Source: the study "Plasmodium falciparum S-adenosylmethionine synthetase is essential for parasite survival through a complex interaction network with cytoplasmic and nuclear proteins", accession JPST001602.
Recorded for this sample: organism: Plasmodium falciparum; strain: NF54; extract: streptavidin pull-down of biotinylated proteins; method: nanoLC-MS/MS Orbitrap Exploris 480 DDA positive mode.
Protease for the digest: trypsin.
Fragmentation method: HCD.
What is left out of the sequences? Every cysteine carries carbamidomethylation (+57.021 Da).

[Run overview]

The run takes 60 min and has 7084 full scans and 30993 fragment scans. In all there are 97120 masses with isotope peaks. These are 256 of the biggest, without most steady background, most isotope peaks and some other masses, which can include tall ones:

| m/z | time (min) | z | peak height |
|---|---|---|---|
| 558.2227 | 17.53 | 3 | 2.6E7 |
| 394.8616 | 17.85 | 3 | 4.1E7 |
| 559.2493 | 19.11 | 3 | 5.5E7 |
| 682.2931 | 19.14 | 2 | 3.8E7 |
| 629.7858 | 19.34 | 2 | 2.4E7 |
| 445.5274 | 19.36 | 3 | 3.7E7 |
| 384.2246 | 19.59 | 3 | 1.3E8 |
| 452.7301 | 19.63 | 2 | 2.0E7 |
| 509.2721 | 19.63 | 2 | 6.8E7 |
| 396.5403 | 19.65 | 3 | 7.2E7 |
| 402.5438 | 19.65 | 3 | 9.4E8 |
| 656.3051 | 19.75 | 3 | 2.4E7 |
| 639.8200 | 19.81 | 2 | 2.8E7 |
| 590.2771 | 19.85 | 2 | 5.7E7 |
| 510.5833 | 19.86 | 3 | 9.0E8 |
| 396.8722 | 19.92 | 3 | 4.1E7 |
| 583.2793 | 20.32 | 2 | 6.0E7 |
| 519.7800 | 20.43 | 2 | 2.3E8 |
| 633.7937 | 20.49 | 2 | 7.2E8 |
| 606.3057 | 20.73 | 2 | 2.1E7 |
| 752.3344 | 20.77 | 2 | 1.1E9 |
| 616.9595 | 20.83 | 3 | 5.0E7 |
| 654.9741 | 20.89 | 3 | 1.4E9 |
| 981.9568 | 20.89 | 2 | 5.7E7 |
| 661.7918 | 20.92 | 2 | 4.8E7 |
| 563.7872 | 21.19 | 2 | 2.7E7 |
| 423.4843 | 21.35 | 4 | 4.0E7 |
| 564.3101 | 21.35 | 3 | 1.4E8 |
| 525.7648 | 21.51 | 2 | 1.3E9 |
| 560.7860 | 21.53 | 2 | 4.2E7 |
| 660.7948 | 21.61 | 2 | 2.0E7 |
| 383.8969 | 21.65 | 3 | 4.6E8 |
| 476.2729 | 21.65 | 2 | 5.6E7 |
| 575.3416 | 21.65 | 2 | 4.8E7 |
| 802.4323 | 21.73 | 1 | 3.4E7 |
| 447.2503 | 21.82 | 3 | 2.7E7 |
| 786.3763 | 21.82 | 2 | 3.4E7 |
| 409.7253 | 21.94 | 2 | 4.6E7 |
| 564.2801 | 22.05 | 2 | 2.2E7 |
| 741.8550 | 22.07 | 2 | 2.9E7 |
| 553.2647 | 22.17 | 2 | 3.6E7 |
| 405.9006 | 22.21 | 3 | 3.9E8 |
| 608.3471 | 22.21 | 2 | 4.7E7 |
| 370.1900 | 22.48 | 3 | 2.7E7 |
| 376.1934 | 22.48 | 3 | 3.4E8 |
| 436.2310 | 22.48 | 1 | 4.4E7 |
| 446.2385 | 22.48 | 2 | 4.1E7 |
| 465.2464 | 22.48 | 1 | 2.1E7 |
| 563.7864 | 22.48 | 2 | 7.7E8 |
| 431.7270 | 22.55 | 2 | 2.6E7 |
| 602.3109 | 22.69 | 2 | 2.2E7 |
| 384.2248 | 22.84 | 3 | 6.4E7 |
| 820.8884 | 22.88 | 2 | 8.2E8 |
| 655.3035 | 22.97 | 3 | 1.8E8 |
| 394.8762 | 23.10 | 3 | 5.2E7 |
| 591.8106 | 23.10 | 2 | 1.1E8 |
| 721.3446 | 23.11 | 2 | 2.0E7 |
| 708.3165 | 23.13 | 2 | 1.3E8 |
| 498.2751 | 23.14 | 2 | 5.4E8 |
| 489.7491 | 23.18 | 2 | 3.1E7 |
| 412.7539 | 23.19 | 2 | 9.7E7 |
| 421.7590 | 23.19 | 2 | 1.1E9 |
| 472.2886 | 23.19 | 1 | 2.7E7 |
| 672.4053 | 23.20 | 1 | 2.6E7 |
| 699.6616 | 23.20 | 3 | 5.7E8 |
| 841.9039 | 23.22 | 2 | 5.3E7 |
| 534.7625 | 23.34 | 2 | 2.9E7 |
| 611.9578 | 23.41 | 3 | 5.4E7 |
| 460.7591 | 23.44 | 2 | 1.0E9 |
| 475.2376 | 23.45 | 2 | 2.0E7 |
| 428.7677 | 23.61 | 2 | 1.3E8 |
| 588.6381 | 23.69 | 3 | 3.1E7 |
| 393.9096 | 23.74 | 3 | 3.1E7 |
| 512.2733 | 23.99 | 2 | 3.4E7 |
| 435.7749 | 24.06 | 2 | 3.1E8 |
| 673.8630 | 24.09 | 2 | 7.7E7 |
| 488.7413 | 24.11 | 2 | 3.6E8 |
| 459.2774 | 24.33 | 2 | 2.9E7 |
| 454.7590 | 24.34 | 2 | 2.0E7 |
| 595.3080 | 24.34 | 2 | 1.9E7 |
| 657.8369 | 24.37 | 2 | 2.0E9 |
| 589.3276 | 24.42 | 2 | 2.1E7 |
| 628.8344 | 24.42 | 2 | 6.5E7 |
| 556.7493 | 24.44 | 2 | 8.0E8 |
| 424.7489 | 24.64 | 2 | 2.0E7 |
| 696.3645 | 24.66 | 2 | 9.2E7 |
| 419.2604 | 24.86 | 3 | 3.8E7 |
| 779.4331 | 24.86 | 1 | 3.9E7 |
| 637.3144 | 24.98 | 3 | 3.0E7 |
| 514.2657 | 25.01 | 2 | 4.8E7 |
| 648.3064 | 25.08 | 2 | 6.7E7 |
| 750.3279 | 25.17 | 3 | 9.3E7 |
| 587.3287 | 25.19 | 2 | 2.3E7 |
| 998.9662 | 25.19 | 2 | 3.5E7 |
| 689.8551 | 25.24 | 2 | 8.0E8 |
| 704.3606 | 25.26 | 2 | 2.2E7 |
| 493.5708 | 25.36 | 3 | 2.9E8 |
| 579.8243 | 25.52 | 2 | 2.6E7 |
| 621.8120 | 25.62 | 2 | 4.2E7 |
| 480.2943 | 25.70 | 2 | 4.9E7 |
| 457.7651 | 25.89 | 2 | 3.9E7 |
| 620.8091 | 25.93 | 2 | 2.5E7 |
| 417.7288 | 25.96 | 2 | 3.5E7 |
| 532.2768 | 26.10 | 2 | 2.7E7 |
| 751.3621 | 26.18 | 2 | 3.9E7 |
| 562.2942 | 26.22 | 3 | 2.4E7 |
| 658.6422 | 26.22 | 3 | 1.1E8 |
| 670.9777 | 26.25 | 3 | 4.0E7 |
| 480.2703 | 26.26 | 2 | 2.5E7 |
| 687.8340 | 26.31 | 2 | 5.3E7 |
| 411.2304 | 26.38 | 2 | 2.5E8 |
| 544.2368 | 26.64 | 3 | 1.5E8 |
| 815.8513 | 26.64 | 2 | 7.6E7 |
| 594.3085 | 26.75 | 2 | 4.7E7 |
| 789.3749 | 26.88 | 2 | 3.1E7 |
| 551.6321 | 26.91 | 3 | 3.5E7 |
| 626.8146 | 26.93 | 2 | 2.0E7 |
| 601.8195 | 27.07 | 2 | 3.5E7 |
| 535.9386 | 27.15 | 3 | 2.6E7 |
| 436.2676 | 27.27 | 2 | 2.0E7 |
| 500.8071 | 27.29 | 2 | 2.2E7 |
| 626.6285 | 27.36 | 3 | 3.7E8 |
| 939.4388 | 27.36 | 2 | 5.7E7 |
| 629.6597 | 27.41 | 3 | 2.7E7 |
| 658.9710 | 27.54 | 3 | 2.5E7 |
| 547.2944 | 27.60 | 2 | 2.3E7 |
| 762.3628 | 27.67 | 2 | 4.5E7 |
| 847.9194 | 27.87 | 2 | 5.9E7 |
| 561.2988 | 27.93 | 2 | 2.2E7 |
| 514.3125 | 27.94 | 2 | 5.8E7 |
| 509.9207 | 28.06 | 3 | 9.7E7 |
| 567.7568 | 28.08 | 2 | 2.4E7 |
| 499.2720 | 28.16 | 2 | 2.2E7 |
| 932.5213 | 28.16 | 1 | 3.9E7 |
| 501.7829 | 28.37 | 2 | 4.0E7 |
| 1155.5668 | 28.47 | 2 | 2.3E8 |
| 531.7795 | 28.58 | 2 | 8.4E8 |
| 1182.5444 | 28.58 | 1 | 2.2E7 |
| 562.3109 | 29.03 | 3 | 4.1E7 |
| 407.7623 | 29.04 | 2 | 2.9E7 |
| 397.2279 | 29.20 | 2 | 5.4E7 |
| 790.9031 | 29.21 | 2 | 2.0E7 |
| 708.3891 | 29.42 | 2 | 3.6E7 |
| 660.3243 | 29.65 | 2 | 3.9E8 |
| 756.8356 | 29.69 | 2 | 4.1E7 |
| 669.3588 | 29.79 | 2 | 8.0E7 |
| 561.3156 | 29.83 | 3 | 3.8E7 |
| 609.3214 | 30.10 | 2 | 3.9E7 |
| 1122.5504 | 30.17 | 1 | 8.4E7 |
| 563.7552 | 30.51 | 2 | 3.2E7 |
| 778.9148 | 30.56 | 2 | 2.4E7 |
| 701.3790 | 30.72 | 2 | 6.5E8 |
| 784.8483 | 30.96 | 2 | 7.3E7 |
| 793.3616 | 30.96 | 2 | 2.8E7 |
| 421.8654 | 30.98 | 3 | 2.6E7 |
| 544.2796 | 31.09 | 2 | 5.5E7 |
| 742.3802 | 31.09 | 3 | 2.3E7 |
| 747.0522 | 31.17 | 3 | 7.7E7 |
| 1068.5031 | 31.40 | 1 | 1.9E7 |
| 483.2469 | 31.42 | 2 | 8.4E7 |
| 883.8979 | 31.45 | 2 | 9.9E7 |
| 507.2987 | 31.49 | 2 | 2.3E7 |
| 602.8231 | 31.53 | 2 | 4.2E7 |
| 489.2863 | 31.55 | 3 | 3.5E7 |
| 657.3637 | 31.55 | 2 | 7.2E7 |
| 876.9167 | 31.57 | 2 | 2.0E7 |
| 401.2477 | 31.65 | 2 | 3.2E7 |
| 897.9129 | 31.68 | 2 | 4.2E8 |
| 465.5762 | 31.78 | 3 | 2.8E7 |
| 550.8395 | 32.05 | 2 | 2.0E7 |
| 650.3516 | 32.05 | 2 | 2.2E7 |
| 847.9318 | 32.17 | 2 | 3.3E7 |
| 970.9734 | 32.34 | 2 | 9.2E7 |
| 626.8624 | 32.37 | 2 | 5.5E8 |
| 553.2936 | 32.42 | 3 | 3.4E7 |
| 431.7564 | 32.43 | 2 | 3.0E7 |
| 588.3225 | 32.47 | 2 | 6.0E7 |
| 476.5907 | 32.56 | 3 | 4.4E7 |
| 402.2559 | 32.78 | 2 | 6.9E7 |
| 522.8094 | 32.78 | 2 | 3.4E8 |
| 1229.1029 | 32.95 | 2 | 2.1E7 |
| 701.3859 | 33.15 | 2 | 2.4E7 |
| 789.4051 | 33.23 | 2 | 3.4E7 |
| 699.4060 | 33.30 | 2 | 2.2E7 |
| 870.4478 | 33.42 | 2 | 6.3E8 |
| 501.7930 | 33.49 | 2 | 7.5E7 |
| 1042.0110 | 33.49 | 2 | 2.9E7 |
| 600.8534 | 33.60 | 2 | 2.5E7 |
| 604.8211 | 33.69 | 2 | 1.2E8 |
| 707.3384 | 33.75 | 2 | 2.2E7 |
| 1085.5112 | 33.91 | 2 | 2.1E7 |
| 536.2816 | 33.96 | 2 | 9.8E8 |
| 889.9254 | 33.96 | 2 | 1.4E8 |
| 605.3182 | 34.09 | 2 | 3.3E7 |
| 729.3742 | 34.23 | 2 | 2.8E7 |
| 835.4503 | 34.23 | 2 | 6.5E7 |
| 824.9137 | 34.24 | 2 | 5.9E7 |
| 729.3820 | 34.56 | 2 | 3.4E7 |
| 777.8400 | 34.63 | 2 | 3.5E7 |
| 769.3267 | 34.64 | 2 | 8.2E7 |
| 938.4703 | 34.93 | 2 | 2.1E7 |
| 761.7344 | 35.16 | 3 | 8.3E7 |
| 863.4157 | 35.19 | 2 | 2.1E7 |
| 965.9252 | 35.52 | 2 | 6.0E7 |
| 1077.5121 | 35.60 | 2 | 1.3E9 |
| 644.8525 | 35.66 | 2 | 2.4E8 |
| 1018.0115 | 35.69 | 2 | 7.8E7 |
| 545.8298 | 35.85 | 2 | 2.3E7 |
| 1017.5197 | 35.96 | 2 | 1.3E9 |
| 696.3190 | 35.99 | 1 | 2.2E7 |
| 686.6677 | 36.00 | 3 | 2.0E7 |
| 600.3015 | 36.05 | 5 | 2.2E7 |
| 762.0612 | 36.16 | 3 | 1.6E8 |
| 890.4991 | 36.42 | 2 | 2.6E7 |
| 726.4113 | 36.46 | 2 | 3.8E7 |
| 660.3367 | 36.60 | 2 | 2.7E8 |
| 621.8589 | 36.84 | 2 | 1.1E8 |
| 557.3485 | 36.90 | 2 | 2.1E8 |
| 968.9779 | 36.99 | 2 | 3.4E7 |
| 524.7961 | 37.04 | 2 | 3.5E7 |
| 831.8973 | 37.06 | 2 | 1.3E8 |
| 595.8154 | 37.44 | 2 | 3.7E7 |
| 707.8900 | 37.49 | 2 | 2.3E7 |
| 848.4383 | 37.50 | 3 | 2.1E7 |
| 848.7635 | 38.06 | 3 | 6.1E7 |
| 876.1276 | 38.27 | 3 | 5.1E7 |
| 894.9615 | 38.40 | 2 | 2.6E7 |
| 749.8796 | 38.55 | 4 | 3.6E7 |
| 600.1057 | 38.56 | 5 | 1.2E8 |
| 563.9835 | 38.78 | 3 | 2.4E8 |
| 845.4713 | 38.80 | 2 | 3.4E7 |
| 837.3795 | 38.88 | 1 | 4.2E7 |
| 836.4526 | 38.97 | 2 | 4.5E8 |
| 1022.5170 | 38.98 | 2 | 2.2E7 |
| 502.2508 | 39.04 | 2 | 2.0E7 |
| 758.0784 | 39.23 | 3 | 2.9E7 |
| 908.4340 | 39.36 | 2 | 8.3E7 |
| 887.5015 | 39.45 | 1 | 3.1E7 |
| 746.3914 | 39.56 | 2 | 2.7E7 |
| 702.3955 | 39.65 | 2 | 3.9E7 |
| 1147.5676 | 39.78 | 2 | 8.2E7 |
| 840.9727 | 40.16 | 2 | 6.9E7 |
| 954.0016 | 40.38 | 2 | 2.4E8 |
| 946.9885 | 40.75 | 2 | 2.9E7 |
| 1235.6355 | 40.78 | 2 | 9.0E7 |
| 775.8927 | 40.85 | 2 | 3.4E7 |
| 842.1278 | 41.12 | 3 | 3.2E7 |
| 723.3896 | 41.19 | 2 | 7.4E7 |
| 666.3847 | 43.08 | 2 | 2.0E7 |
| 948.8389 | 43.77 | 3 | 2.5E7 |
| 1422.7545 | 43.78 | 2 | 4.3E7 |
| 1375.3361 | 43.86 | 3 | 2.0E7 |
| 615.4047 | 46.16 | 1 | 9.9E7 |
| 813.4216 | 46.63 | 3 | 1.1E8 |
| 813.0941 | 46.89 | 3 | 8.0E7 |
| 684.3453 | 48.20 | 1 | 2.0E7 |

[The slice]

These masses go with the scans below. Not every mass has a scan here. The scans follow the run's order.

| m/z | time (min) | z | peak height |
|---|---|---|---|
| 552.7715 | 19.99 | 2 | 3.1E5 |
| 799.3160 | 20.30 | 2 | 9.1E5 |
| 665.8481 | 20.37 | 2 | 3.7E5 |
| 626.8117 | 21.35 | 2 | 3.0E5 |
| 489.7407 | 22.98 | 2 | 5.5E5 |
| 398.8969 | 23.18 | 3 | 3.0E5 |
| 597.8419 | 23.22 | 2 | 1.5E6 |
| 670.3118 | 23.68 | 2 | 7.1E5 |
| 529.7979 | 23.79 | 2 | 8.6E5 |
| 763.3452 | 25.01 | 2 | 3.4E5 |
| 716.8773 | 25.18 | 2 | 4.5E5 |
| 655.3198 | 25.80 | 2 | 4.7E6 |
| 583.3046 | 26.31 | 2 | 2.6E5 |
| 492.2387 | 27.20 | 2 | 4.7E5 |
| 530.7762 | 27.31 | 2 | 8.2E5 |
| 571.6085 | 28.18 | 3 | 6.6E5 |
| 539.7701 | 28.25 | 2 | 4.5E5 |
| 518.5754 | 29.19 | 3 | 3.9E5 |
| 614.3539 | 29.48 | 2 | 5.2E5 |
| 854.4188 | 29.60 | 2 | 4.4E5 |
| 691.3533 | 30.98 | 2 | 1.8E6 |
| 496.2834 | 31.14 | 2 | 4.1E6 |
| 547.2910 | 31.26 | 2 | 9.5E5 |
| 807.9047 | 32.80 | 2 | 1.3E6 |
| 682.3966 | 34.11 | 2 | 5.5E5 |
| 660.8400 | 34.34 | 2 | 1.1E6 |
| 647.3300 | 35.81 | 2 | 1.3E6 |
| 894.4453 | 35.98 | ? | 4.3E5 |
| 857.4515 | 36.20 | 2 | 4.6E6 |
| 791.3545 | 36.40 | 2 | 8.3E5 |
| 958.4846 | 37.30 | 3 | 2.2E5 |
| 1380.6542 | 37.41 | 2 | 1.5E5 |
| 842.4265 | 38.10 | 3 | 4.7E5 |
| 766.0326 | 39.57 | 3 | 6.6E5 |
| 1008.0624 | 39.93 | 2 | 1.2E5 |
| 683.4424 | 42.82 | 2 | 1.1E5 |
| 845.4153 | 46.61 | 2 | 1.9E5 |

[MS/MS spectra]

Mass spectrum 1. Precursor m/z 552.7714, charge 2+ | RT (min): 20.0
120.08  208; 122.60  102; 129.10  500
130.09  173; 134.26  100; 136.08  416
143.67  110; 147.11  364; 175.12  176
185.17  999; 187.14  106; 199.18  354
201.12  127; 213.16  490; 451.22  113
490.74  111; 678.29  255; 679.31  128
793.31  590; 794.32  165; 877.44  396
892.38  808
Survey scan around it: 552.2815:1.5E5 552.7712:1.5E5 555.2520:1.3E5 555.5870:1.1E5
Suggested sequence: unknown

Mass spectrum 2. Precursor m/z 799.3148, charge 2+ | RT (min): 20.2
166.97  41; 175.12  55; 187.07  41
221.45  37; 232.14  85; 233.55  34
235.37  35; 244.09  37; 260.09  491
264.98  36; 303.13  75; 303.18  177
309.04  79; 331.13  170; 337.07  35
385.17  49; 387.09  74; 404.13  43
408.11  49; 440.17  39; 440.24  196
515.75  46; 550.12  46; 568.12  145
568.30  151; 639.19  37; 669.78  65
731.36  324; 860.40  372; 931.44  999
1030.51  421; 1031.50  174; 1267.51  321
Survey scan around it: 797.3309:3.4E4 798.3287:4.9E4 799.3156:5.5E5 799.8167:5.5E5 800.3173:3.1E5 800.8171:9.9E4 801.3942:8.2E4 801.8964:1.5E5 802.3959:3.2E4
Suggested sequence: unknown

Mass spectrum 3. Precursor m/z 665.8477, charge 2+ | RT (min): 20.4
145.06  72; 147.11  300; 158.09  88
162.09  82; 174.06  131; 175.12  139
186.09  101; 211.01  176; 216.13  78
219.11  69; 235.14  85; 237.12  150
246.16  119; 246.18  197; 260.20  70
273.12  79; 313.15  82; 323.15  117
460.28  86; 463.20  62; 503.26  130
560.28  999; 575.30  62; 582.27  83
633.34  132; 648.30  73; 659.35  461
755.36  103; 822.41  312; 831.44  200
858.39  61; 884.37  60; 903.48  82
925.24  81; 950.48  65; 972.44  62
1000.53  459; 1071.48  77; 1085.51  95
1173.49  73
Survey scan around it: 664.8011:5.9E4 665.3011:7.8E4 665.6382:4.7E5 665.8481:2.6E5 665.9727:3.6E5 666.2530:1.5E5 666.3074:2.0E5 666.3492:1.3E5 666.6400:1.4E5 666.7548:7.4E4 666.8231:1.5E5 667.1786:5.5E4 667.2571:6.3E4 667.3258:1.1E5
Suggested sequence: DSKPTNIDVDVK
Estimated confidence: near certain, 99%
Competing matches: nothing close
Peak annotations: y1 = 147.11, y2 = 246.18, y4 = 460.28, y5 = 575.30, y8 = 903.48, y9 = 1000.53, b10 = 1085.51, b3-H2O = 313.15

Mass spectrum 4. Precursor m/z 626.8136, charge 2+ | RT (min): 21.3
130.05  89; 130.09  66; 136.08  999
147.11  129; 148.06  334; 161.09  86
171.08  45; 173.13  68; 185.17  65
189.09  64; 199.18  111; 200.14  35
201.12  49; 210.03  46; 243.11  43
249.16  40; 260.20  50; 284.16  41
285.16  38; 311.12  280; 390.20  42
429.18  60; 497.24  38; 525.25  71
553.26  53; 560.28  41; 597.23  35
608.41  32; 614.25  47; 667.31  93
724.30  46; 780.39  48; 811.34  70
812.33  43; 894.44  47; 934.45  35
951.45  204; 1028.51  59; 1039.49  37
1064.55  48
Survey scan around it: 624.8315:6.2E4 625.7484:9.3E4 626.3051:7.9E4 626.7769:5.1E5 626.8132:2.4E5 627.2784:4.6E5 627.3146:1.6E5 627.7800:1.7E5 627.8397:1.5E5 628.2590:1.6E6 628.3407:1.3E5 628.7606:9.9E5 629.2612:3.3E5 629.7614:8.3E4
Suggested sequence: TSLGNINYNEK
Estimated confidence: near certain, 99%
Competing matches: nothing close
Peak annotations: y1 = 147.11, y3 = 390.20, y4 = 553.26, y5 = 667.31, y6 = 780.39, y7 = 894.44, y8 = 951.45, y9 = 1064.55, b2 = 189.09, y1-NH3 = 130.09, b2-H2O = 171.08, b3-H2O = 284.16, a2 = 161.09, int. SL-CO = 173.13, int. SL = 201.12, int. LGN = 285.16, immonium Y = 136.08

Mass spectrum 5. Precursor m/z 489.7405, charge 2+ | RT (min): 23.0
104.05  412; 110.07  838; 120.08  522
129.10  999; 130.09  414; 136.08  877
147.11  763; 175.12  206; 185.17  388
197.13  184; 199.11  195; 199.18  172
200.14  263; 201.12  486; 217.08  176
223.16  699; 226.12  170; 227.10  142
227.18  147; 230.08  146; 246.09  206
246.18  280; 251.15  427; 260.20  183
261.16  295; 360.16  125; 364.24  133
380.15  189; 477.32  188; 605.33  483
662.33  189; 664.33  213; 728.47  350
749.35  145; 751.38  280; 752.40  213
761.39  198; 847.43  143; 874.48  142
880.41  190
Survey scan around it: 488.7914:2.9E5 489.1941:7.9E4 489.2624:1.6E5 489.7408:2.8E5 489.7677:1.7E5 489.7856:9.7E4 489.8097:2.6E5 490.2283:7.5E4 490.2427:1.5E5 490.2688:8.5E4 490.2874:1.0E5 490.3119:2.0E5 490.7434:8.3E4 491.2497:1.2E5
Suggested sequence: MNQPFDVK
Estimated confidence: near certain, 99%
Competing matches: nothing close
Peak annotations: y1 = 147.11, y2 = 246.18, y5 = 605.33, y7 = 847.43, b2 = 246.09, y1-H2O = 129.10, y1-NH3 = 130.09, int. PFD = 360.16, immonium M = 104.05, immonium F = 120.08

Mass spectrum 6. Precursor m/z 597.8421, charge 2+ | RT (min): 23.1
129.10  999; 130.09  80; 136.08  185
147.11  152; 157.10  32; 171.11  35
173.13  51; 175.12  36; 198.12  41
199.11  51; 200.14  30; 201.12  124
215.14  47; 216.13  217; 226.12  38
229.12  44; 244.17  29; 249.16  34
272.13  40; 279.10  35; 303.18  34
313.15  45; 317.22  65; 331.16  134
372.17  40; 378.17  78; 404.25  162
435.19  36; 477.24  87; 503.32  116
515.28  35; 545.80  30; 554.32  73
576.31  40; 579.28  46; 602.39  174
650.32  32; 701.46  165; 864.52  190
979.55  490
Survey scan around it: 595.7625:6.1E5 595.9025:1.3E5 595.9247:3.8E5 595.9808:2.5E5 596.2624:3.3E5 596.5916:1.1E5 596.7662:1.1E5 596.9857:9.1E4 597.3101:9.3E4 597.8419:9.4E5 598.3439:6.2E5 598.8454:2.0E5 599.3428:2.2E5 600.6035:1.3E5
Suggested sequence: SKDYVVVSGLK
Estimated confidence: near certain, 99%
Competing matches: nothing close
Peak annotations: y1 = 147.11, y3 = 317.22, y4 = 404.25, y5 = 503.32, y6 = 602.39, y7 = 701.46, y8 = 864.52, y9 = 979.55, y10++ = 554.32, b2 = 216.13, b3 = 331.16, y1-H2O = 129.10, y1-NH3 = 130.09, b2-H2O = 198.12, b2-NH3 = 199.11, b3-H2O = 313.15, int. GL = 171.11, int. DYV = 378.17, int. DYVV = 477.24, immonium Y = 136.08

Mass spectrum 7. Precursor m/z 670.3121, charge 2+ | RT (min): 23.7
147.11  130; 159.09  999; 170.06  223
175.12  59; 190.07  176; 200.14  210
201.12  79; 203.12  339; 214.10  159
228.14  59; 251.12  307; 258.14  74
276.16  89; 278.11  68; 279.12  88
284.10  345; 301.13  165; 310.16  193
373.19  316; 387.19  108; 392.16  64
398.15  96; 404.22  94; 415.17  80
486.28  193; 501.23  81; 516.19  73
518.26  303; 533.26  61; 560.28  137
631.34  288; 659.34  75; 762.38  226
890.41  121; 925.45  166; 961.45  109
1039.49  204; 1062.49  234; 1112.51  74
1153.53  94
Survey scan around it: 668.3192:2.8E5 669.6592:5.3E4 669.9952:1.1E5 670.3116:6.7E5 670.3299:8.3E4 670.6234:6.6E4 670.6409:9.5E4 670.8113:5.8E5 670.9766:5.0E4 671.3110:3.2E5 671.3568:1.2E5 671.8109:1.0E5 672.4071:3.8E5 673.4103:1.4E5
Suggested sequence: WNNYMINQEK
Estimated confidence: near certain, 99%
Competing matches: nothing close
Peak annotations: y1 = 147.11, y2 = 276.16, y3 = 404.22, y4 = 518.26, y5 = 631.34, y6 = 762.38, y7 = 925.45, y8 = 1039.49, y9 = 1153.53, b2 = 301.13, b3 = 415.17, y2-H2O = 258.14, y3-NH3 = 387.19, y4-NH3 = 501.23, b2-NH3 = 284.10, b3-NH3 = 398.15, int. IN-CO = 200.14, int. IN = 228.14, int. NY = 278.11, int. NNY = 392.16, immonium W = 159.09

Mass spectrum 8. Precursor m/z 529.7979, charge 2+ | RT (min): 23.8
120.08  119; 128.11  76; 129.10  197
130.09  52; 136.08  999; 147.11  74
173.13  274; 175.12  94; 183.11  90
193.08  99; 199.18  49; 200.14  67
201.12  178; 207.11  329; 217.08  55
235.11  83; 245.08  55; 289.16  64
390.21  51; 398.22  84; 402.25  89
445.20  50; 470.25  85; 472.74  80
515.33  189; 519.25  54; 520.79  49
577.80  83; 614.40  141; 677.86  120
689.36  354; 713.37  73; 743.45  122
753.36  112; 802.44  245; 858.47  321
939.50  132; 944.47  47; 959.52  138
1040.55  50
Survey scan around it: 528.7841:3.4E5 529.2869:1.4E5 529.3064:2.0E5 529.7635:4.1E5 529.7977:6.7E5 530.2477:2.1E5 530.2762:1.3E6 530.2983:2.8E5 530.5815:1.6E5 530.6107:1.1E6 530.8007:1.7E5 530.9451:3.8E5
Suggested sequence: VTDEVLLNR
Estimated confidence: near certain, 99%
Competing matches: nothing close
Peak annotations: y1 = 175.12, y2 = 289.16, y3 = 402.25, y4 = 515.33, y5 = 614.40, y6 = 743.45, y7 = 858.47, y8 = 959.52, b2 = 201.12, b4 = 445.20, b2-H2O = 183.11, a2 = 173.13, parent-H2O++ = 520.79
Another precursor seems to contribute: YASINTHLGIEQSR/3 at m/z 530.28, with b2 = 235.11, y4 = 519.25, y6 = 689.36, y7 = 802.44, y8 = 939.50, y9 = 1040.55

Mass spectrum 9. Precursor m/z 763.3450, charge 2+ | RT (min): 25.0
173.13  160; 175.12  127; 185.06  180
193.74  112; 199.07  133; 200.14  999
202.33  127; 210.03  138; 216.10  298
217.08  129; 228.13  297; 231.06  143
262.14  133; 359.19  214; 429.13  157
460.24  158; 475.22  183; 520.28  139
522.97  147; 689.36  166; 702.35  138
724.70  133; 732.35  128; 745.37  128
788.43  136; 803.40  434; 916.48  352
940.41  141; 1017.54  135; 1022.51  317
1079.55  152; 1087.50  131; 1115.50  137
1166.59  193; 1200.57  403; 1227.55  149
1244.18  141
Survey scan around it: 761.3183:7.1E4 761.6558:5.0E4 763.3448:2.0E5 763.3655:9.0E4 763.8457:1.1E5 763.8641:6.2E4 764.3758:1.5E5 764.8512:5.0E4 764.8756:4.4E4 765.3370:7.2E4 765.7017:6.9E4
Suggested sequence: DDESYITNIGNER
Estimated confidence: near certain, 99%
Competing matches: nothing close
Peak annotations: y1 = 175.12, y4 = 475.22, y6 = 702.35, y7 = 803.40, y8 = 916.48, y9 = 1079.55, y10 = 1166.59, b2 = 231.06, b4-H2O = 429.13

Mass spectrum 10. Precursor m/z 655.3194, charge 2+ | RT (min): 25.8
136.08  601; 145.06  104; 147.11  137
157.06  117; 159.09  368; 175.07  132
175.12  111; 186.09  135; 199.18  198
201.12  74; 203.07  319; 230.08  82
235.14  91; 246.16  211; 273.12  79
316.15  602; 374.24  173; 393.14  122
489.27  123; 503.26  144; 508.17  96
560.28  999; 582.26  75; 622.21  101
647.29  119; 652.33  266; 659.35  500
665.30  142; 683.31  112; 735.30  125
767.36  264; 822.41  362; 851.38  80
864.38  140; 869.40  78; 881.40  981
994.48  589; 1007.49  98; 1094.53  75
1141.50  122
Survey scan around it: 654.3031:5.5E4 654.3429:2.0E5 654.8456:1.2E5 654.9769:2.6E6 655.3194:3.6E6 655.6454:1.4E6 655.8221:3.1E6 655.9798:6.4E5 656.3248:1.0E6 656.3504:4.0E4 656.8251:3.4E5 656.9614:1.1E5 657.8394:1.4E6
Suggested sequence: SDIINDYDNIK
Estimated confidence: near certain, 99%
Competing matches: nothing close
Peak annotations: y1 = 147.11, y3 = 374.24, y5 = 652.33, y6 = 767.36, y7 = 881.40, y8 = 994.48, b2 = 203.07, b3 = 316.15, y7-NH3 = 864.38, a2 = 175.07, int. ND = 230.08, int. NDY = 393.14, int. NDYD = 508.17, immonium Y = 136.08
Another precursor seems to contribute: NAHSATTWSGQYVGGAEAR/3 at m/z 654.98, with y1 = 175.12, b2 = 186.09, y2 = 246.16, y5 = 503.26, y6 = 560.28, b6 = 582.26, y7 = 659.35, b7 = 683.31, y8 = 822.41, b8 = 869.40, y10 = 1007.49, y11 = 1094.53, b11 = 1141.50

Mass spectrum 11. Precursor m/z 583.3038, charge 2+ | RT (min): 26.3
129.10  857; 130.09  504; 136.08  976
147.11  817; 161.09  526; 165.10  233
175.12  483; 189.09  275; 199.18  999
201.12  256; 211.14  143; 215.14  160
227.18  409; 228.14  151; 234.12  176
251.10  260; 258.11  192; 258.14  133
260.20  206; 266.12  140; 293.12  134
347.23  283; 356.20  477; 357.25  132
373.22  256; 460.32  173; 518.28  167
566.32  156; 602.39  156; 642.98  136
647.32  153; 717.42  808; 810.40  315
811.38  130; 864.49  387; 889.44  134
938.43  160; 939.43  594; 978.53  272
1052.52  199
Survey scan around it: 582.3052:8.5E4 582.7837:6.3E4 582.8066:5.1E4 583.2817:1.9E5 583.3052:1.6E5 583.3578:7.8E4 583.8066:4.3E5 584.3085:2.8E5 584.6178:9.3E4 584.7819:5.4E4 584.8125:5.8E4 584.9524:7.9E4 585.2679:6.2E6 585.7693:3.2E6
Suggested sequence: LLEYELEEK
Estimated confidence: near certain, 99%
Competing matches: nothing close
Peak annotations: y1 = 147.11, y4 = 518.28, y5 = 647.32, y6 = 810.40, y7 = 939.43, y8 = 1052.52, b2 = 227.18, y1-H2O = 129.10, y1-NH3 = 130.09, y2-H2O = 258.14, a2 = 199.18, int. EY = 293.12, immonium Y = 136.08

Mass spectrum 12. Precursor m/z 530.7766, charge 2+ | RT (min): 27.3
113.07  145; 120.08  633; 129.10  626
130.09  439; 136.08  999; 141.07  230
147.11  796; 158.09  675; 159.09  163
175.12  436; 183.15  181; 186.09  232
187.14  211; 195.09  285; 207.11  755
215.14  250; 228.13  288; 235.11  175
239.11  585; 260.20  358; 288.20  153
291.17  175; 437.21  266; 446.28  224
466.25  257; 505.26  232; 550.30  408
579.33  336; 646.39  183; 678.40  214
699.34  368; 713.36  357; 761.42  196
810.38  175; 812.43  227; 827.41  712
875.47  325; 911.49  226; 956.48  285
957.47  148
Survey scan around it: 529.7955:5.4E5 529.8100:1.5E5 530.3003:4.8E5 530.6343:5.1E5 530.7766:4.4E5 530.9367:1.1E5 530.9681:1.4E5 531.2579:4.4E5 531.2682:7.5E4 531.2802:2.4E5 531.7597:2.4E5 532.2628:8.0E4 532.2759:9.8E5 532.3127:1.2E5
Suggested sequence: NANDSLWLK
Estimated confidence: near certain, 99%
Competing matches: nothing close
Peak annotations: y1 = 147.11, y2 = 260.20, y3 = 446.28, y5 = 646.39, y6 = 761.42, y7 = 875.47, b2 = 186.09, y1-H2O = 129.10, y1-NH3 = 130.09, a2 = 158.09, immonium W = 159.09

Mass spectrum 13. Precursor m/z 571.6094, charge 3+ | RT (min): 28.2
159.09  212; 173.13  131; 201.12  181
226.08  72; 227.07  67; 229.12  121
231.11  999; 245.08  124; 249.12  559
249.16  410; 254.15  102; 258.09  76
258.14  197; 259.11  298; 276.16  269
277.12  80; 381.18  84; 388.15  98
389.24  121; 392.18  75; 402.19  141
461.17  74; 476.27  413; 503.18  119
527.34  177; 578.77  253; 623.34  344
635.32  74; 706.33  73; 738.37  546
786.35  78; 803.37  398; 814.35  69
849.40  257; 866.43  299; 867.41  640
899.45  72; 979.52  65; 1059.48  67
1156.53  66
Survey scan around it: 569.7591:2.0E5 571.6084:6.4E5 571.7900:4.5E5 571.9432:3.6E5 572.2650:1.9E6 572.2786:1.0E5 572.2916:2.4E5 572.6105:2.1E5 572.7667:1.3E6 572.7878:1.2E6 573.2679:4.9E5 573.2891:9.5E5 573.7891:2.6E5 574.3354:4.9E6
Suggested sequence: ENSILPCLCNVHEK
Estimated confidence: very likely, 90%
Competing matches: nothing close
Peak annotations: y2 = 276.16, y6 = 786.35, y7 = 899.45, y8 = 1059.48, y9 = 1156.53, y9++ = 578.77, y10++ = 635.32, y2-H2O = 258.14, b2-H2O = 226.08, b2-NH3 = 227.07
Another precursor seems to contribute: EFEDFSLEK/2 at m/z 572.27, with b2 = 277.12, y4 = 476.27, y5 = 623.34, y6 = 738.37, y7 = 867.41

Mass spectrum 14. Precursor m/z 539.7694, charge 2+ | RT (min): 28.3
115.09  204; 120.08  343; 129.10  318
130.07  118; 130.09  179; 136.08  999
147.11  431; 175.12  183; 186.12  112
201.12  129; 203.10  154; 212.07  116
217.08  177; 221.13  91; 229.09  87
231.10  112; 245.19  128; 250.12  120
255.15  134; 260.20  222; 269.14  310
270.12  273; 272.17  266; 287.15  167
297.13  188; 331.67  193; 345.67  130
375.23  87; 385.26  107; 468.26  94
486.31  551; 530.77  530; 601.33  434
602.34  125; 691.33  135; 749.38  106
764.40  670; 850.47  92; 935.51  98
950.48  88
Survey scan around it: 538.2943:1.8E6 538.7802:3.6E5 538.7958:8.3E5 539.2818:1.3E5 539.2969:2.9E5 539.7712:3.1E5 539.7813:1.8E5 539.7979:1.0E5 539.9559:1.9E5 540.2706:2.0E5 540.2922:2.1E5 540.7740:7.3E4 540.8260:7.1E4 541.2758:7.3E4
Suggested sequence: QWYDTLPR
Estimated confidence: near certain, 99%
Competing matches: nothing close
Peak annotations: y1 = 175.12, y2 = 272.17, y3 = 385.26, y4 = 486.31, y5 = 601.33, y6 = 764.40, y7 = 950.48, y2-NH3 = 255.15, b2-H2O = 297.13, a2 = 287.15, parent-H2O++ = 530.77, int. DT = 217.08, immonium Y = 136.08

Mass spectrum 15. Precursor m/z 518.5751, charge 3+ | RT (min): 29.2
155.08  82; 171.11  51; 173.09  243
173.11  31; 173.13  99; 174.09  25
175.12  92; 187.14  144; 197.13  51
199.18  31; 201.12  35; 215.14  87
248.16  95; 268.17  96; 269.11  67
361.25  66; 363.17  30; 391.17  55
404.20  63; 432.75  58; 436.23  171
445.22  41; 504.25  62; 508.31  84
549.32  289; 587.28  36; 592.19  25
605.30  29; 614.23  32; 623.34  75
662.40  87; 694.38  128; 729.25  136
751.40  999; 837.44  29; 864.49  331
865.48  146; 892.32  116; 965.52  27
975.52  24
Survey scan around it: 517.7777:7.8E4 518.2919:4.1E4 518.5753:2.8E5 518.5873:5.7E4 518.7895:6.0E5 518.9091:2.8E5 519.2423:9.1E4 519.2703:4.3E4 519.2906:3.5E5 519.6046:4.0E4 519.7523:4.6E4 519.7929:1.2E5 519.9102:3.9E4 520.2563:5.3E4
Suggested sequence: HMTDEDYILFNR
Estimated confidence: near certain, 99%
Competing matches: nothing close
Peak annotations: y1 = 175.12, y3 = 436.23, y4 = 549.32, y5 = 662.40, b2 = 269.11, b5 = 614.23, b6 = 729.25, b7 = 892.32

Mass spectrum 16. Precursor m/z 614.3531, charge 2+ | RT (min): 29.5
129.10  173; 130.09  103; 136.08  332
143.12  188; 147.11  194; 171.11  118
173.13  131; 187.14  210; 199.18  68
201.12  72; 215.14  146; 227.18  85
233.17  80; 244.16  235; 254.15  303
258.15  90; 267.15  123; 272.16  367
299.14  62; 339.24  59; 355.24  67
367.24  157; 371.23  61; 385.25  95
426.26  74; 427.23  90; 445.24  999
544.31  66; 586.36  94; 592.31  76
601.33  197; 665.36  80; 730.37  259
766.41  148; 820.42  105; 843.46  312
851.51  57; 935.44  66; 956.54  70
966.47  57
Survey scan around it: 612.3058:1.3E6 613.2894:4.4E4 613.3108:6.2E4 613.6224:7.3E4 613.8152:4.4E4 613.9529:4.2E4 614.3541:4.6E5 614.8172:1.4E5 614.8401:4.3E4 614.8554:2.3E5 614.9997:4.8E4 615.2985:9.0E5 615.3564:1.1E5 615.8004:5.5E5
Suggested sequence: GITIIEGVPGSGK
Estimated confidence: near certain, 99%
Competing matches: nothing close
Peak annotations: y1 = 147.11, y5 = 445.24, y6 = 544.31, y7 = 601.33, y8 = 730.37, y9 = 843.46, y10 = 956.54, b2 = 171.11, b3 = 272.16, b4 = 385.25, y1-H2O = 129.10, y1-NH3 = 130.09, y5-H2O = 427.23, b3-H2O = 254.15, b4-H2O = 367.24, a2 = 143.12, a3 = 244.16, int. IT-CO = 187.14, int. II-CO = 199.18, int. IT = 215.14, int. II = 227.18, int. PGSG = 299.14

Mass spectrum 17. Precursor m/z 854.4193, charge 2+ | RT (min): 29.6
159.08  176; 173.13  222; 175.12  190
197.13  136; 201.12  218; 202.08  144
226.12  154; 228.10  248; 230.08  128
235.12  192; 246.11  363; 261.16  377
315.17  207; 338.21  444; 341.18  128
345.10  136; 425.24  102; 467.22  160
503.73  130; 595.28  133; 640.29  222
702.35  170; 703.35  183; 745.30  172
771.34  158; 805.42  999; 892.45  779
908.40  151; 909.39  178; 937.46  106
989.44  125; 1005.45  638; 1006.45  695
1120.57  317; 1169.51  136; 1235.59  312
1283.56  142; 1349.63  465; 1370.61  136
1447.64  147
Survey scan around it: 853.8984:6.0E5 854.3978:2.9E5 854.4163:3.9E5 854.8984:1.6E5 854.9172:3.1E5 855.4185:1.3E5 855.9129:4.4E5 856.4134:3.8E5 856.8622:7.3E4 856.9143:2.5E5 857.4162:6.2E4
Suggested sequence: SASLNDDLSPLQYER
Estimated confidence: near certain, 99%
Competing matches: nothing close
Peak annotations: y1 = 175.12, y3 = 467.22, y4 = 595.28, y6 = 805.42, y7 = 892.45, y9 = 1120.57, y10 = 1235.59, y11 = 1349.63, b2 = 159.08, b3 = 246.11, b3-H2O = 228.10, b4-H2O = 341.18, int. SL-CO = 173.13, int. SL = 201.12, int. ND-CO = 202.08, int. ND = 230.08, int. SLN = 315.17, int. NDD = 345.10

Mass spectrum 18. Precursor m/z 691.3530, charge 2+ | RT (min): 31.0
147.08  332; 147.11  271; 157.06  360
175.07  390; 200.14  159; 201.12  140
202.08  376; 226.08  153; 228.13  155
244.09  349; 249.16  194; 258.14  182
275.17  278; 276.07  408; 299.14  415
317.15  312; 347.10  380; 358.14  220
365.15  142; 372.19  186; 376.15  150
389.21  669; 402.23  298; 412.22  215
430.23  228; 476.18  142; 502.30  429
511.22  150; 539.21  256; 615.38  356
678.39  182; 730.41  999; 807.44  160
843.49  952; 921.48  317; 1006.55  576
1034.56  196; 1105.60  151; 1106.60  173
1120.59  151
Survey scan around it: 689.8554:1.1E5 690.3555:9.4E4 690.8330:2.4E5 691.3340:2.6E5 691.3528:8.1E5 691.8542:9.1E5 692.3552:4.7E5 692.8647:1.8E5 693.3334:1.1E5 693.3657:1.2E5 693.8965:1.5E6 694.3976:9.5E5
Suggested sequence: SSSNYLDILNQK
Estimated confidence: near certain, 99%
Competing matches: nothing close
Peak annotations: y1 = 147.11, y2 = 275.17, y3 = 389.21, y4 = 502.30, y5 = 615.38, y6 = 730.41, y7 = 843.49, y8 = 1006.55, b2 = 175.07, b4 = 376.15, b5 = 539.21, y2-NH3 = 258.14, y3-NH3 = 372.19, b2-H2O = 157.06, b3-H2O = 244.09, b4-H2O = 358.14, a2 = 147.08, a5 = 511.22, int. LN-CO = 200.14, int. SN = 202.08, int. LN = 228.13, int. SNY = 365.15
Another precursor seems to contribute: CDALNELNLYR/2 at m/z 690.83, with b2 = 276.07, b3 = 347.10, y5 = 678.39, y6 = 807.44, y7 = 921.48, y8 = 1034.56, y9 = 1105.60

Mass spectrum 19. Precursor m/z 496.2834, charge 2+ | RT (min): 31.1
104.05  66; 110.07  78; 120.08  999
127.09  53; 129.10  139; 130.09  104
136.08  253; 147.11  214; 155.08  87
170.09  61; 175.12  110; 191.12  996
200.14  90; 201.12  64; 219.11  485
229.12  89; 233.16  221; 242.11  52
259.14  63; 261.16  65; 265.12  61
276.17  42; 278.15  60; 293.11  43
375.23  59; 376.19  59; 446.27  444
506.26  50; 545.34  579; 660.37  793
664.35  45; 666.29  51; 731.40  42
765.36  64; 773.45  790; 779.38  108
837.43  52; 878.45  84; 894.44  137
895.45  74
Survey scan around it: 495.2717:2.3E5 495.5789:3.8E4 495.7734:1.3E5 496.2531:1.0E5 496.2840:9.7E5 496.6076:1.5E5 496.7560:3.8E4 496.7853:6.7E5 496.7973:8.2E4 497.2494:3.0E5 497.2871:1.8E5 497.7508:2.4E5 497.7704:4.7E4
Suggested sequence: AFLDVGITR
Estimated confidence: near certain, 99%
Competing matches: nothing close
Peak annotations: y1 = 175.12, y2 = 276.17, y4 = 446.27, y5 = 545.34, y6 = 660.37, y7 = 773.45, b2 = 219.11, y2-NH3 = 259.14, a2 = 191.12, int. LD-CO = 201.12, int. LD = 229.12, int. FL-CO = 233.16, int. FL = 261.16, int. FLD = 376.19, immonium F = 120.08

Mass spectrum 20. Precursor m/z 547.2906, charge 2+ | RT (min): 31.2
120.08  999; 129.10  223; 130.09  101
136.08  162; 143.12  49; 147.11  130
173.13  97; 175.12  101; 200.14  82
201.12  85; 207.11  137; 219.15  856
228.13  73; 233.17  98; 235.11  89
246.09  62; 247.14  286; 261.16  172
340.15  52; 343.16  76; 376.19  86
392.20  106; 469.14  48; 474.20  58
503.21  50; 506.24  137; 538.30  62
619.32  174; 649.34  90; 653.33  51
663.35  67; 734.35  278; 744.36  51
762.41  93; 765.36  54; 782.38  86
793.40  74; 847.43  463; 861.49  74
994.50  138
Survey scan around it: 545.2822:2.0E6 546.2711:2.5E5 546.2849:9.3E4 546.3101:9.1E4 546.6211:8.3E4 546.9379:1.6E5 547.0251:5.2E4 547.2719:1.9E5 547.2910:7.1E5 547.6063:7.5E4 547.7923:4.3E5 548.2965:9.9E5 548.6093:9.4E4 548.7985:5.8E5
Suggested sequence: VFLDINMNK
Estimated confidence: near certain, 99%
Competing matches: nothing close
Peak annotations: y1 = 147.11, y2 = 261.16, y3 = 392.20, y4 = 506.24, y5 = 619.32, y6 = 734.35, y7 = 847.43, y8 = 994.50, b2 = 247.14, y1-H2O = 129.10, y1-NH3 = 130.09, a2 = 219.15, int. IN-CO = 200.14, int. IN = 228.13, int. NM = 246.09, int. DIN = 343.16, int. FLD = 376.19, int. DINM = 474.20, immonium F = 120.08
Another precursor seems to contribute: AHMYIAGIEDSLYR/3 at m/z 546.94, with y1 = 175.12, b3 = 340.15, b4 = 503.21, y4 = 538.30, y5 = 653.33

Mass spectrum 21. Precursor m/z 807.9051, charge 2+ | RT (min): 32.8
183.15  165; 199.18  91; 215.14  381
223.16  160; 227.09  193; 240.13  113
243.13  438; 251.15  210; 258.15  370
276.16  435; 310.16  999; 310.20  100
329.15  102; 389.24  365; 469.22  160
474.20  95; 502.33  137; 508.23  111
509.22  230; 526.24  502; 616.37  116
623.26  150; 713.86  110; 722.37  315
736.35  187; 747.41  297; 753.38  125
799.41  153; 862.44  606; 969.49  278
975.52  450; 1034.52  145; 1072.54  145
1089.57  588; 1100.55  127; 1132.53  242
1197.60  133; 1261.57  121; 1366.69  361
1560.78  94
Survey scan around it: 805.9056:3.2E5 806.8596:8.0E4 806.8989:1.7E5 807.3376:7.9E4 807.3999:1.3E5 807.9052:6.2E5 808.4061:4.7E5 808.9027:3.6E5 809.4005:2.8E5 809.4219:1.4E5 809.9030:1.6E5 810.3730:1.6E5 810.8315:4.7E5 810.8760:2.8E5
Suggested sequence: GNK[+226.0776]NLDMNLLEK
Estimated confidence: very likely, 90%
Competing matches: nothing close
Peak annotations: y2 = 276.16, y3 = 389.24, y4 = 502.33, y5 = 616.37, y6 = 747.41, y7 = 862.44, y8 = 975.52, y9 = 1089.57, y10++ = 722.37, b3 = 526.24, b5 = 753.38, y2-H2O = 258.15, y9-NH3 = 1072.54, y10-NH3++ = 713.86, b3-H2O = 508.23, b3-NH3 = 509.22, b4-NH3 = 623.26, b5-NH3 = 736.35, int. LE-CO = 215.14, int. LE = 243.13, int. NK[+226.0776] = 469.22, int. NLDM = 474.20

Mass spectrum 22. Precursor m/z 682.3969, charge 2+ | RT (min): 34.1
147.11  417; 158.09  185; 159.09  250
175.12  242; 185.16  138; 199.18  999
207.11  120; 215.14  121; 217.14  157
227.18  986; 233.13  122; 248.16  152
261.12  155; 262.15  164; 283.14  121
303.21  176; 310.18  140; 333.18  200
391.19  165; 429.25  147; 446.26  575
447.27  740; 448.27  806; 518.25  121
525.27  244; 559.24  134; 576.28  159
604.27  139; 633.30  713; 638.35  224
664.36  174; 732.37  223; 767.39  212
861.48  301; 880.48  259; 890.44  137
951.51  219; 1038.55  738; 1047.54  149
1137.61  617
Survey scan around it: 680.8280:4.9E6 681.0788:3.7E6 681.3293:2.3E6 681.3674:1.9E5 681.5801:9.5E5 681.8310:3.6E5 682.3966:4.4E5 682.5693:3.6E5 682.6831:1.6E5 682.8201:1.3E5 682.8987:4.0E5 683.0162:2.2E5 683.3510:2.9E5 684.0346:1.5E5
Suggested sequence: ILVSALELSQYK
Estimated confidence: near certain, 99%
Competing matches: nothing close
Peak annotations: y1 = 147.11, y2 = 310.18, y4 = 525.27, y5 = 638.35, y6 = 767.39, y7 = 880.48, y8 = 951.51, y9 = 1038.55, y10 = 1137.61, b2 = 227.18, a2 = 199.18

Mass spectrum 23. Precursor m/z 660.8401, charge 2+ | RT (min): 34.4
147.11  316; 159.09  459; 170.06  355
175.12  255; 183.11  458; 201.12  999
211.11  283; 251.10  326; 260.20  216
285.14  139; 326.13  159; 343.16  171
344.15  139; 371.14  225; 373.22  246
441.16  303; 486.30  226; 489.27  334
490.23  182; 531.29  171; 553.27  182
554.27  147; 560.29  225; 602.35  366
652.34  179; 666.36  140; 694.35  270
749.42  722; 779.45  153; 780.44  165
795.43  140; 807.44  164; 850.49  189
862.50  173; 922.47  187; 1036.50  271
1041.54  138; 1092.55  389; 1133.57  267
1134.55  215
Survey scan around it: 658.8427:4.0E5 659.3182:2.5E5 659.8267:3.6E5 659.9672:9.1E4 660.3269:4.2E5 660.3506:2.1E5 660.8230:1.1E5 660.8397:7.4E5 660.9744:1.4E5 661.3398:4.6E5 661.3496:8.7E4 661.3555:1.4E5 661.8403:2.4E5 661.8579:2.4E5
Suggested sequence: EVDDIFINDLK
Estimated confidence: near certain, 99%
Competing matches: nothing close
Peak annotations: y1 = 147.11, y2 = 260.20, y4 = 489.27, y5 = 602.35, y6 = 749.42, y7 = 862.50, y9 = 1092.55, b3 = 344.15, b2-H2O = 211.11, b3-H2O = 326.13, b4-H2O = 441.16, a2 = 201.12, int. IND = 343.16, int. FIND = 490.23

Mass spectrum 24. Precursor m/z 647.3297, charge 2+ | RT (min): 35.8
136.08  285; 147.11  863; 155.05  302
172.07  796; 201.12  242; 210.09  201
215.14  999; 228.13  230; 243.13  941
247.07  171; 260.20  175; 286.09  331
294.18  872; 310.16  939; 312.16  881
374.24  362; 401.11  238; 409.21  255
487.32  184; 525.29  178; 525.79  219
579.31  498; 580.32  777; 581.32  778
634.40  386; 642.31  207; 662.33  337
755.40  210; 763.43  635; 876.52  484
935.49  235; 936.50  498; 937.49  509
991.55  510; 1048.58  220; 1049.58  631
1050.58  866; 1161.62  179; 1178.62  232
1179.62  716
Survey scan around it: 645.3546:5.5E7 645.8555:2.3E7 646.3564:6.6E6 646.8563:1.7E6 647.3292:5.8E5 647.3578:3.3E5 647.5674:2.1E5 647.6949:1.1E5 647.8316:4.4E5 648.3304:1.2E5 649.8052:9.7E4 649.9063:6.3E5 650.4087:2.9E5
Suggested sequence: GNMDIEFLNIK
Estimated confidence: near certain, 99%
Competing matches: nothing close
Peak annotations: y1 = 147.11, y2 = 260.20, y3 = 374.24, y4 = 487.32, y5 = 634.40, y6 = 763.43, y7 = 876.52, y8 = 991.55, b2 = 172.07, b2-NH3 = 155.05, b3-NH3 = 286.09, b4-NH3 = 401.11

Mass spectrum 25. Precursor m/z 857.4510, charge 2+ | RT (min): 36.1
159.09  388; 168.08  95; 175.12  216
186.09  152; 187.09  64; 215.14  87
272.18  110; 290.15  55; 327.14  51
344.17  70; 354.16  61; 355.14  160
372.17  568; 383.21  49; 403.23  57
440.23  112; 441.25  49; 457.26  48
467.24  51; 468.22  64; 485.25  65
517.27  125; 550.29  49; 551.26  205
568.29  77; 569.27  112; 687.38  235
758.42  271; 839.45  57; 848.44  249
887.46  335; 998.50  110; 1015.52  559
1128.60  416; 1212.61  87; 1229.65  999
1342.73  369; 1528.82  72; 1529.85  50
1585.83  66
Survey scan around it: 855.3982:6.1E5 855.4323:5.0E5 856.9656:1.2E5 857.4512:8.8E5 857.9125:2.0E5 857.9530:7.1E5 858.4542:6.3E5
Suggested sequence: QGWITLQEAGINLDR
Estimated confidence: near certain, 99%
Competing matches: nothing close
Peak annotations: y1 = 175.12, y2 = 290.15, y3 = 403.23, y4 = 517.27, y6 = 687.38, y7 = 758.42, y8 = 887.46, y9 = 1015.52, y10 = 1128.60, y11 = 1229.65, y12 = 1342.73, y13 = 1528.82, y14 = 1585.83, b2 = 186.09, b3 = 372.17, b4 = 485.25, y11-NH3 = 1212.61, b2-H2O = 168.08, b3-H2O = 354.16, b3-NH3 = 355.14, b4-H2O = 467.24, b4-NH3 = 468.22, b5-H2O = 568.29, b5-NH3 = 569.27, a4 = 457.26, parent-H2O++ = 848.44, int. IT = 215.14, immonium W = 159.09

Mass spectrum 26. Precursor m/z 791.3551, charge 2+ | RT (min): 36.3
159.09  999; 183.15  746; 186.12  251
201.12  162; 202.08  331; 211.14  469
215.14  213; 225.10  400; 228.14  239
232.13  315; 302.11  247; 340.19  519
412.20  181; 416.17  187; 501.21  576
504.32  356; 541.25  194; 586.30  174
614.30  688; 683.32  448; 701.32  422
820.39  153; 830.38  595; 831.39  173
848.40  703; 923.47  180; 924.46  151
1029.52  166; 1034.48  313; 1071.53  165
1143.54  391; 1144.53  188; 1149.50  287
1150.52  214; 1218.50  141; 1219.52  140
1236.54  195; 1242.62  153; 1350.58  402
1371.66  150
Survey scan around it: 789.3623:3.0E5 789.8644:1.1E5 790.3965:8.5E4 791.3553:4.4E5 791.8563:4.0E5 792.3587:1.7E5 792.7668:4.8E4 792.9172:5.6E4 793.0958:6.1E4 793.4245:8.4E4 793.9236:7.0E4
Suggested sequence: HSFEISFWDSNVN
Estimated confidence: near certain, 99%
Competing matches: nothing close
Peak annotations: y2 = 232.13, b2 = 225.10, b4 = 501.21, b5 = 614.30, b6 = 701.32, b7 = 848.40, b8 = 1034.48, b9 = 1149.50, b10 = 1236.54, b11 = 1350.58, y4-NH3 = 416.17, b6-H2O = 683.32, b7-H2O = 830.38, b10-H2O = 1218.50, a5 = 586.30, int. IS = 201.12, int. SN = 202.08, int. WD = 302.11, immonium W = 159.09

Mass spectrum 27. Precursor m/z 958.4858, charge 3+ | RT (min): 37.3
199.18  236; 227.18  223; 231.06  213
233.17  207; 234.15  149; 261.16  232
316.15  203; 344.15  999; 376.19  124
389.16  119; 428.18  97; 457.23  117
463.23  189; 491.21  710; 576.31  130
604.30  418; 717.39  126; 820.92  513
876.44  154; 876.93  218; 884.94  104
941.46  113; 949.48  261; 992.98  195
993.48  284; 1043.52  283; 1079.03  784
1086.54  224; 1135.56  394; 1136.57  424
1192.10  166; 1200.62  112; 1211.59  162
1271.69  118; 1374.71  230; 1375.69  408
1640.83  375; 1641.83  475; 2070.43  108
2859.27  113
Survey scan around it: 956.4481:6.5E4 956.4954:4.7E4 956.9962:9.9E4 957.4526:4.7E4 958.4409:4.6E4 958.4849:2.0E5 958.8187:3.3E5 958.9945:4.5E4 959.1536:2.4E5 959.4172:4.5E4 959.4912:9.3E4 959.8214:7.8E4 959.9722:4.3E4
Suggested sequence: DDLFLIATSEQPLCALHKDETIESK
Estimated confidence: near certain, 99%
Competing matches: nothing close
Peak annotations: y2 = 234.15, y8 = 949.48, y9 = 1086.54, y14 = 1640.83, y14++ = 820.92, y15++ = 884.94, y17++ = 992.98, y18++ = 1043.52, y19++ = 1079.03, y20++ = 1135.56, y21++ = 1192.10, b2 = 231.06, b3 = 344.15, b4 = 491.21, b5 = 604.30, b6 = 717.39, y15-NH3++ = 876.44, a3 = 316.15, int. LI-CO = 199.18, int. LI = 227.18, int. LF-CO = 233.17, int. LF = 261.16, int. DLF = 376.19, int. ATSE = 389.16, y15-NH3++ M+1 = 876.93, y17++ M+1 = 993.48, y14 M+1 = 1641.83

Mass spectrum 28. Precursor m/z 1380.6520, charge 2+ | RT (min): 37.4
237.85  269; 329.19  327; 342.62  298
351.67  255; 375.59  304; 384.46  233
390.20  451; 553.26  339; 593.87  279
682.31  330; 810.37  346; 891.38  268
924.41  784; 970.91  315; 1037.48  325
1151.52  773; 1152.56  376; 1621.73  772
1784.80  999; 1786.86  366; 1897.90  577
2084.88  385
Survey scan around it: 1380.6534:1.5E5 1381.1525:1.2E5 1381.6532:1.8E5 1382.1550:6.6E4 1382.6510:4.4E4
Suggested sequence: INTSFNWLYDQNINLNQEYNEK
Estimated confidence: near certain, 99%
Competing matches: nothing close
Peak annotations: y3 = 390.20, y4 = 553.26, y5 = 682.31, y6 = 810.37, y7 = 924.41, y8 = 1037.48, y9 = 1151.52, y13 = 1621.73, y14 = 1784.80, y15 = 1897.90, b3 = 329.19

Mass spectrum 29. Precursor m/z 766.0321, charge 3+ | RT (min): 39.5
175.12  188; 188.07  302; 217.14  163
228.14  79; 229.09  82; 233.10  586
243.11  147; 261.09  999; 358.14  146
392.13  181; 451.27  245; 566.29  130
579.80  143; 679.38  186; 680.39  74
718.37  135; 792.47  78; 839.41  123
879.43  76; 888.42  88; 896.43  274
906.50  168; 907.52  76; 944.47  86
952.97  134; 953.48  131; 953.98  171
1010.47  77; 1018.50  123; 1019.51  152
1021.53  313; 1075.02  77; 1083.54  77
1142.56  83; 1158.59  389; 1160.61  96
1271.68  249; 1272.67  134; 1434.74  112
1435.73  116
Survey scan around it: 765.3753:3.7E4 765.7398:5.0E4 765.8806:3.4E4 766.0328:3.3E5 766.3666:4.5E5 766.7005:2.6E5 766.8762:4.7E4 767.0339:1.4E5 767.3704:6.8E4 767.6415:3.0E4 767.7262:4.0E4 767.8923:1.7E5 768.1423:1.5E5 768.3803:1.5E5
Suggested sequence: MEMLNNEYLHDNILDYIR
Estimated confidence: near certain, 99%
Competing matches: nothing close
Peak annotations: y1 = 175.12, y3 = 451.27, y4 = 566.29, y5 = 679.38, y6 = 792.47, y7 = 906.50, y8 = 1021.53, y9 = 1158.59, y9++ = 579.80, y10 = 1271.68, y11 = 1434.74, y13++ = 839.41, y14++ = 896.43, y15++ = 952.97, y16++ = 1018.50, b2 = 261.09, b3 = 392.13, y15-NH3++ = 944.47, a2 = 233.10, int. LN = 228.14, int. NN = 229.09, int. NNE = 358.14, y11 M+1 = 1435.73

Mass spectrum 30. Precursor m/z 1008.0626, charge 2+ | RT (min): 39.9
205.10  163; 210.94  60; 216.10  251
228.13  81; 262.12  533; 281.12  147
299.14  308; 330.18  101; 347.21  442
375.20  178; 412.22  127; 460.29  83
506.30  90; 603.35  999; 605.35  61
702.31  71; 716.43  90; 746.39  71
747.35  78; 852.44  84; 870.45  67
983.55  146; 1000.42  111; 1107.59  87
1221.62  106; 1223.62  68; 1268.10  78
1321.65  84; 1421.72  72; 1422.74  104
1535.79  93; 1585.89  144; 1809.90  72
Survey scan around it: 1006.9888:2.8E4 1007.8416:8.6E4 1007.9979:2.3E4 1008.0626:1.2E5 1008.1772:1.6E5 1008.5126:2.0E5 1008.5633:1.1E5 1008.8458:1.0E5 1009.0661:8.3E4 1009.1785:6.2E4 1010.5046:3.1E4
Suggested sequence: NTTLPTDGVSSILIPPYVK
Estimated confidence: very likely, 90%
Competing matches: nothing close
Peak annotations: y4 = 506.30, y5 = 603.35, y6 = 716.43, y15 = 1585.89, b2 = 216.10, b3-H2O = 299.14, b4-H2O = 412.22

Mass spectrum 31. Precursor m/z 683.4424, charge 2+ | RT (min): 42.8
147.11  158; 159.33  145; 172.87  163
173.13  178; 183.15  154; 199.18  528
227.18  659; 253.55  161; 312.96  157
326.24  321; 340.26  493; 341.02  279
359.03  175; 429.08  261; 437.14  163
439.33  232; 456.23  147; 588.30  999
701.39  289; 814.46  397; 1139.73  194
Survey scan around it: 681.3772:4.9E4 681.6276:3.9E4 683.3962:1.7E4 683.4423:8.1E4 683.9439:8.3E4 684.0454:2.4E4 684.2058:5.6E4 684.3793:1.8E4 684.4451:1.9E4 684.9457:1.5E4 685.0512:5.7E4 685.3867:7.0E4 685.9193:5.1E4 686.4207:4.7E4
Suggested sequence: IILLVILPENTK
Estimated confidence: near certain, 99%
Competing matches: nothing close
Peak annotations: y1 = 147.11, y5 = 588.30, y6 = 701.39, y7 = 814.46, b2 = 227.18, b3 = 340.26, a2 = 199.18, int. LLV = 326.24, int. ILLV = 439.33

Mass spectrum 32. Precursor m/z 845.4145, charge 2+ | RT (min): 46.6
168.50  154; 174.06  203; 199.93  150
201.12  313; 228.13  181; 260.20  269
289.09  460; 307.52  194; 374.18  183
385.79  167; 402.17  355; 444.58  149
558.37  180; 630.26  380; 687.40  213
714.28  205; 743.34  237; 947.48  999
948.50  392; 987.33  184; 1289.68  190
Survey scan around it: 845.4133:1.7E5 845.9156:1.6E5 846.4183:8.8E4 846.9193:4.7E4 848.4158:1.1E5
Suggested sequence: [+42.0106]-MDINNIMEEVQAIK
Estimated confidence: near certain, 99%
Competing matches: nothing close
Peak annotations: y2 = 260.20, y5 = 558.37, y6 = 687.40, y8 = 947.48, b1 = 174.06, b2 = 289.09, b3 = 402.17, b5 = 630.26, b6 = 743.34, a3 = 374.18, int. IN = 228.13

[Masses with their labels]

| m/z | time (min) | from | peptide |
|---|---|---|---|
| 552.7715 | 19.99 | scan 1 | unknown |
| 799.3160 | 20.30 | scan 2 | unknown |
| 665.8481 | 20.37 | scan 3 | DSKPTNIDVDVK |
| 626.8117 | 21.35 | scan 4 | TSLGNINYNEK |
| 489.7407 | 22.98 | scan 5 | MNQPFDVK |
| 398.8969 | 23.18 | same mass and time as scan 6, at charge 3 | SKDYVVVSGLK |
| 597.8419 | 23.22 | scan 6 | SKDYVVVSGLK |
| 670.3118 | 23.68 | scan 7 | WNNYMINQEK |
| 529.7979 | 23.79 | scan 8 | VTDEVLLNR |
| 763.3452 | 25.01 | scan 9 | DDESYITNIGNER |
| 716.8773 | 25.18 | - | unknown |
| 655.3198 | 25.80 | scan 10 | SDIINDYDNIK |
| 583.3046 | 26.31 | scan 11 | LLEYELEEK |
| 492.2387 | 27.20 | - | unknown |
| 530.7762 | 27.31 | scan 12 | NANDSLWLK |
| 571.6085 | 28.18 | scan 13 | ENSILPCLCNVHEK |
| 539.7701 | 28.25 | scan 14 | QWYDTLPR |
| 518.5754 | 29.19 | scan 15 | HMTDEDYILFNR |
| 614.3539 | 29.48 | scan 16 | GITIIEGVPGSGK |
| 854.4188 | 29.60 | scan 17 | SASLNDDLSPLQYER |
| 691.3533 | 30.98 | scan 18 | SSSNYLDILNQK |
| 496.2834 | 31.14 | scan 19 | AFLDVGITR |
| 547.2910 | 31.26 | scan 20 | VFLDINMNK |
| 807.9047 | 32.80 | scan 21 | GNK[+226.0776]NLDMNLLEK |
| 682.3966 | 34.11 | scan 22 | ILVSALELSQYK |
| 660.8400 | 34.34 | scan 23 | EVDDIFINDLK |
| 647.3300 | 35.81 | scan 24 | GNMDIEFLNIK |
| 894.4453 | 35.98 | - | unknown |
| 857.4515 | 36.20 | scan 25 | QGWITLQEAGINLDR |
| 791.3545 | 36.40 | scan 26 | HSFEISFWDSNVN |
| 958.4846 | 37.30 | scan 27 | DDLFLIATSEQPLCALHKDETIESK |
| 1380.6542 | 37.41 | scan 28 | INTSFNWLYDQNINLNQEYNEK |
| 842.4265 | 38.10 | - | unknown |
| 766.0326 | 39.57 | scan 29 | MEMLNNEYLHDNILDYIR |
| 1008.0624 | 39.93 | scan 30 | NTTLPTDGVSSILIPPYVK |
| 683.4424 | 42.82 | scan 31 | IILLVILPENTK |
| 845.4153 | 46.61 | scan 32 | [+42.0106]-MDINNIMEEVQAIK |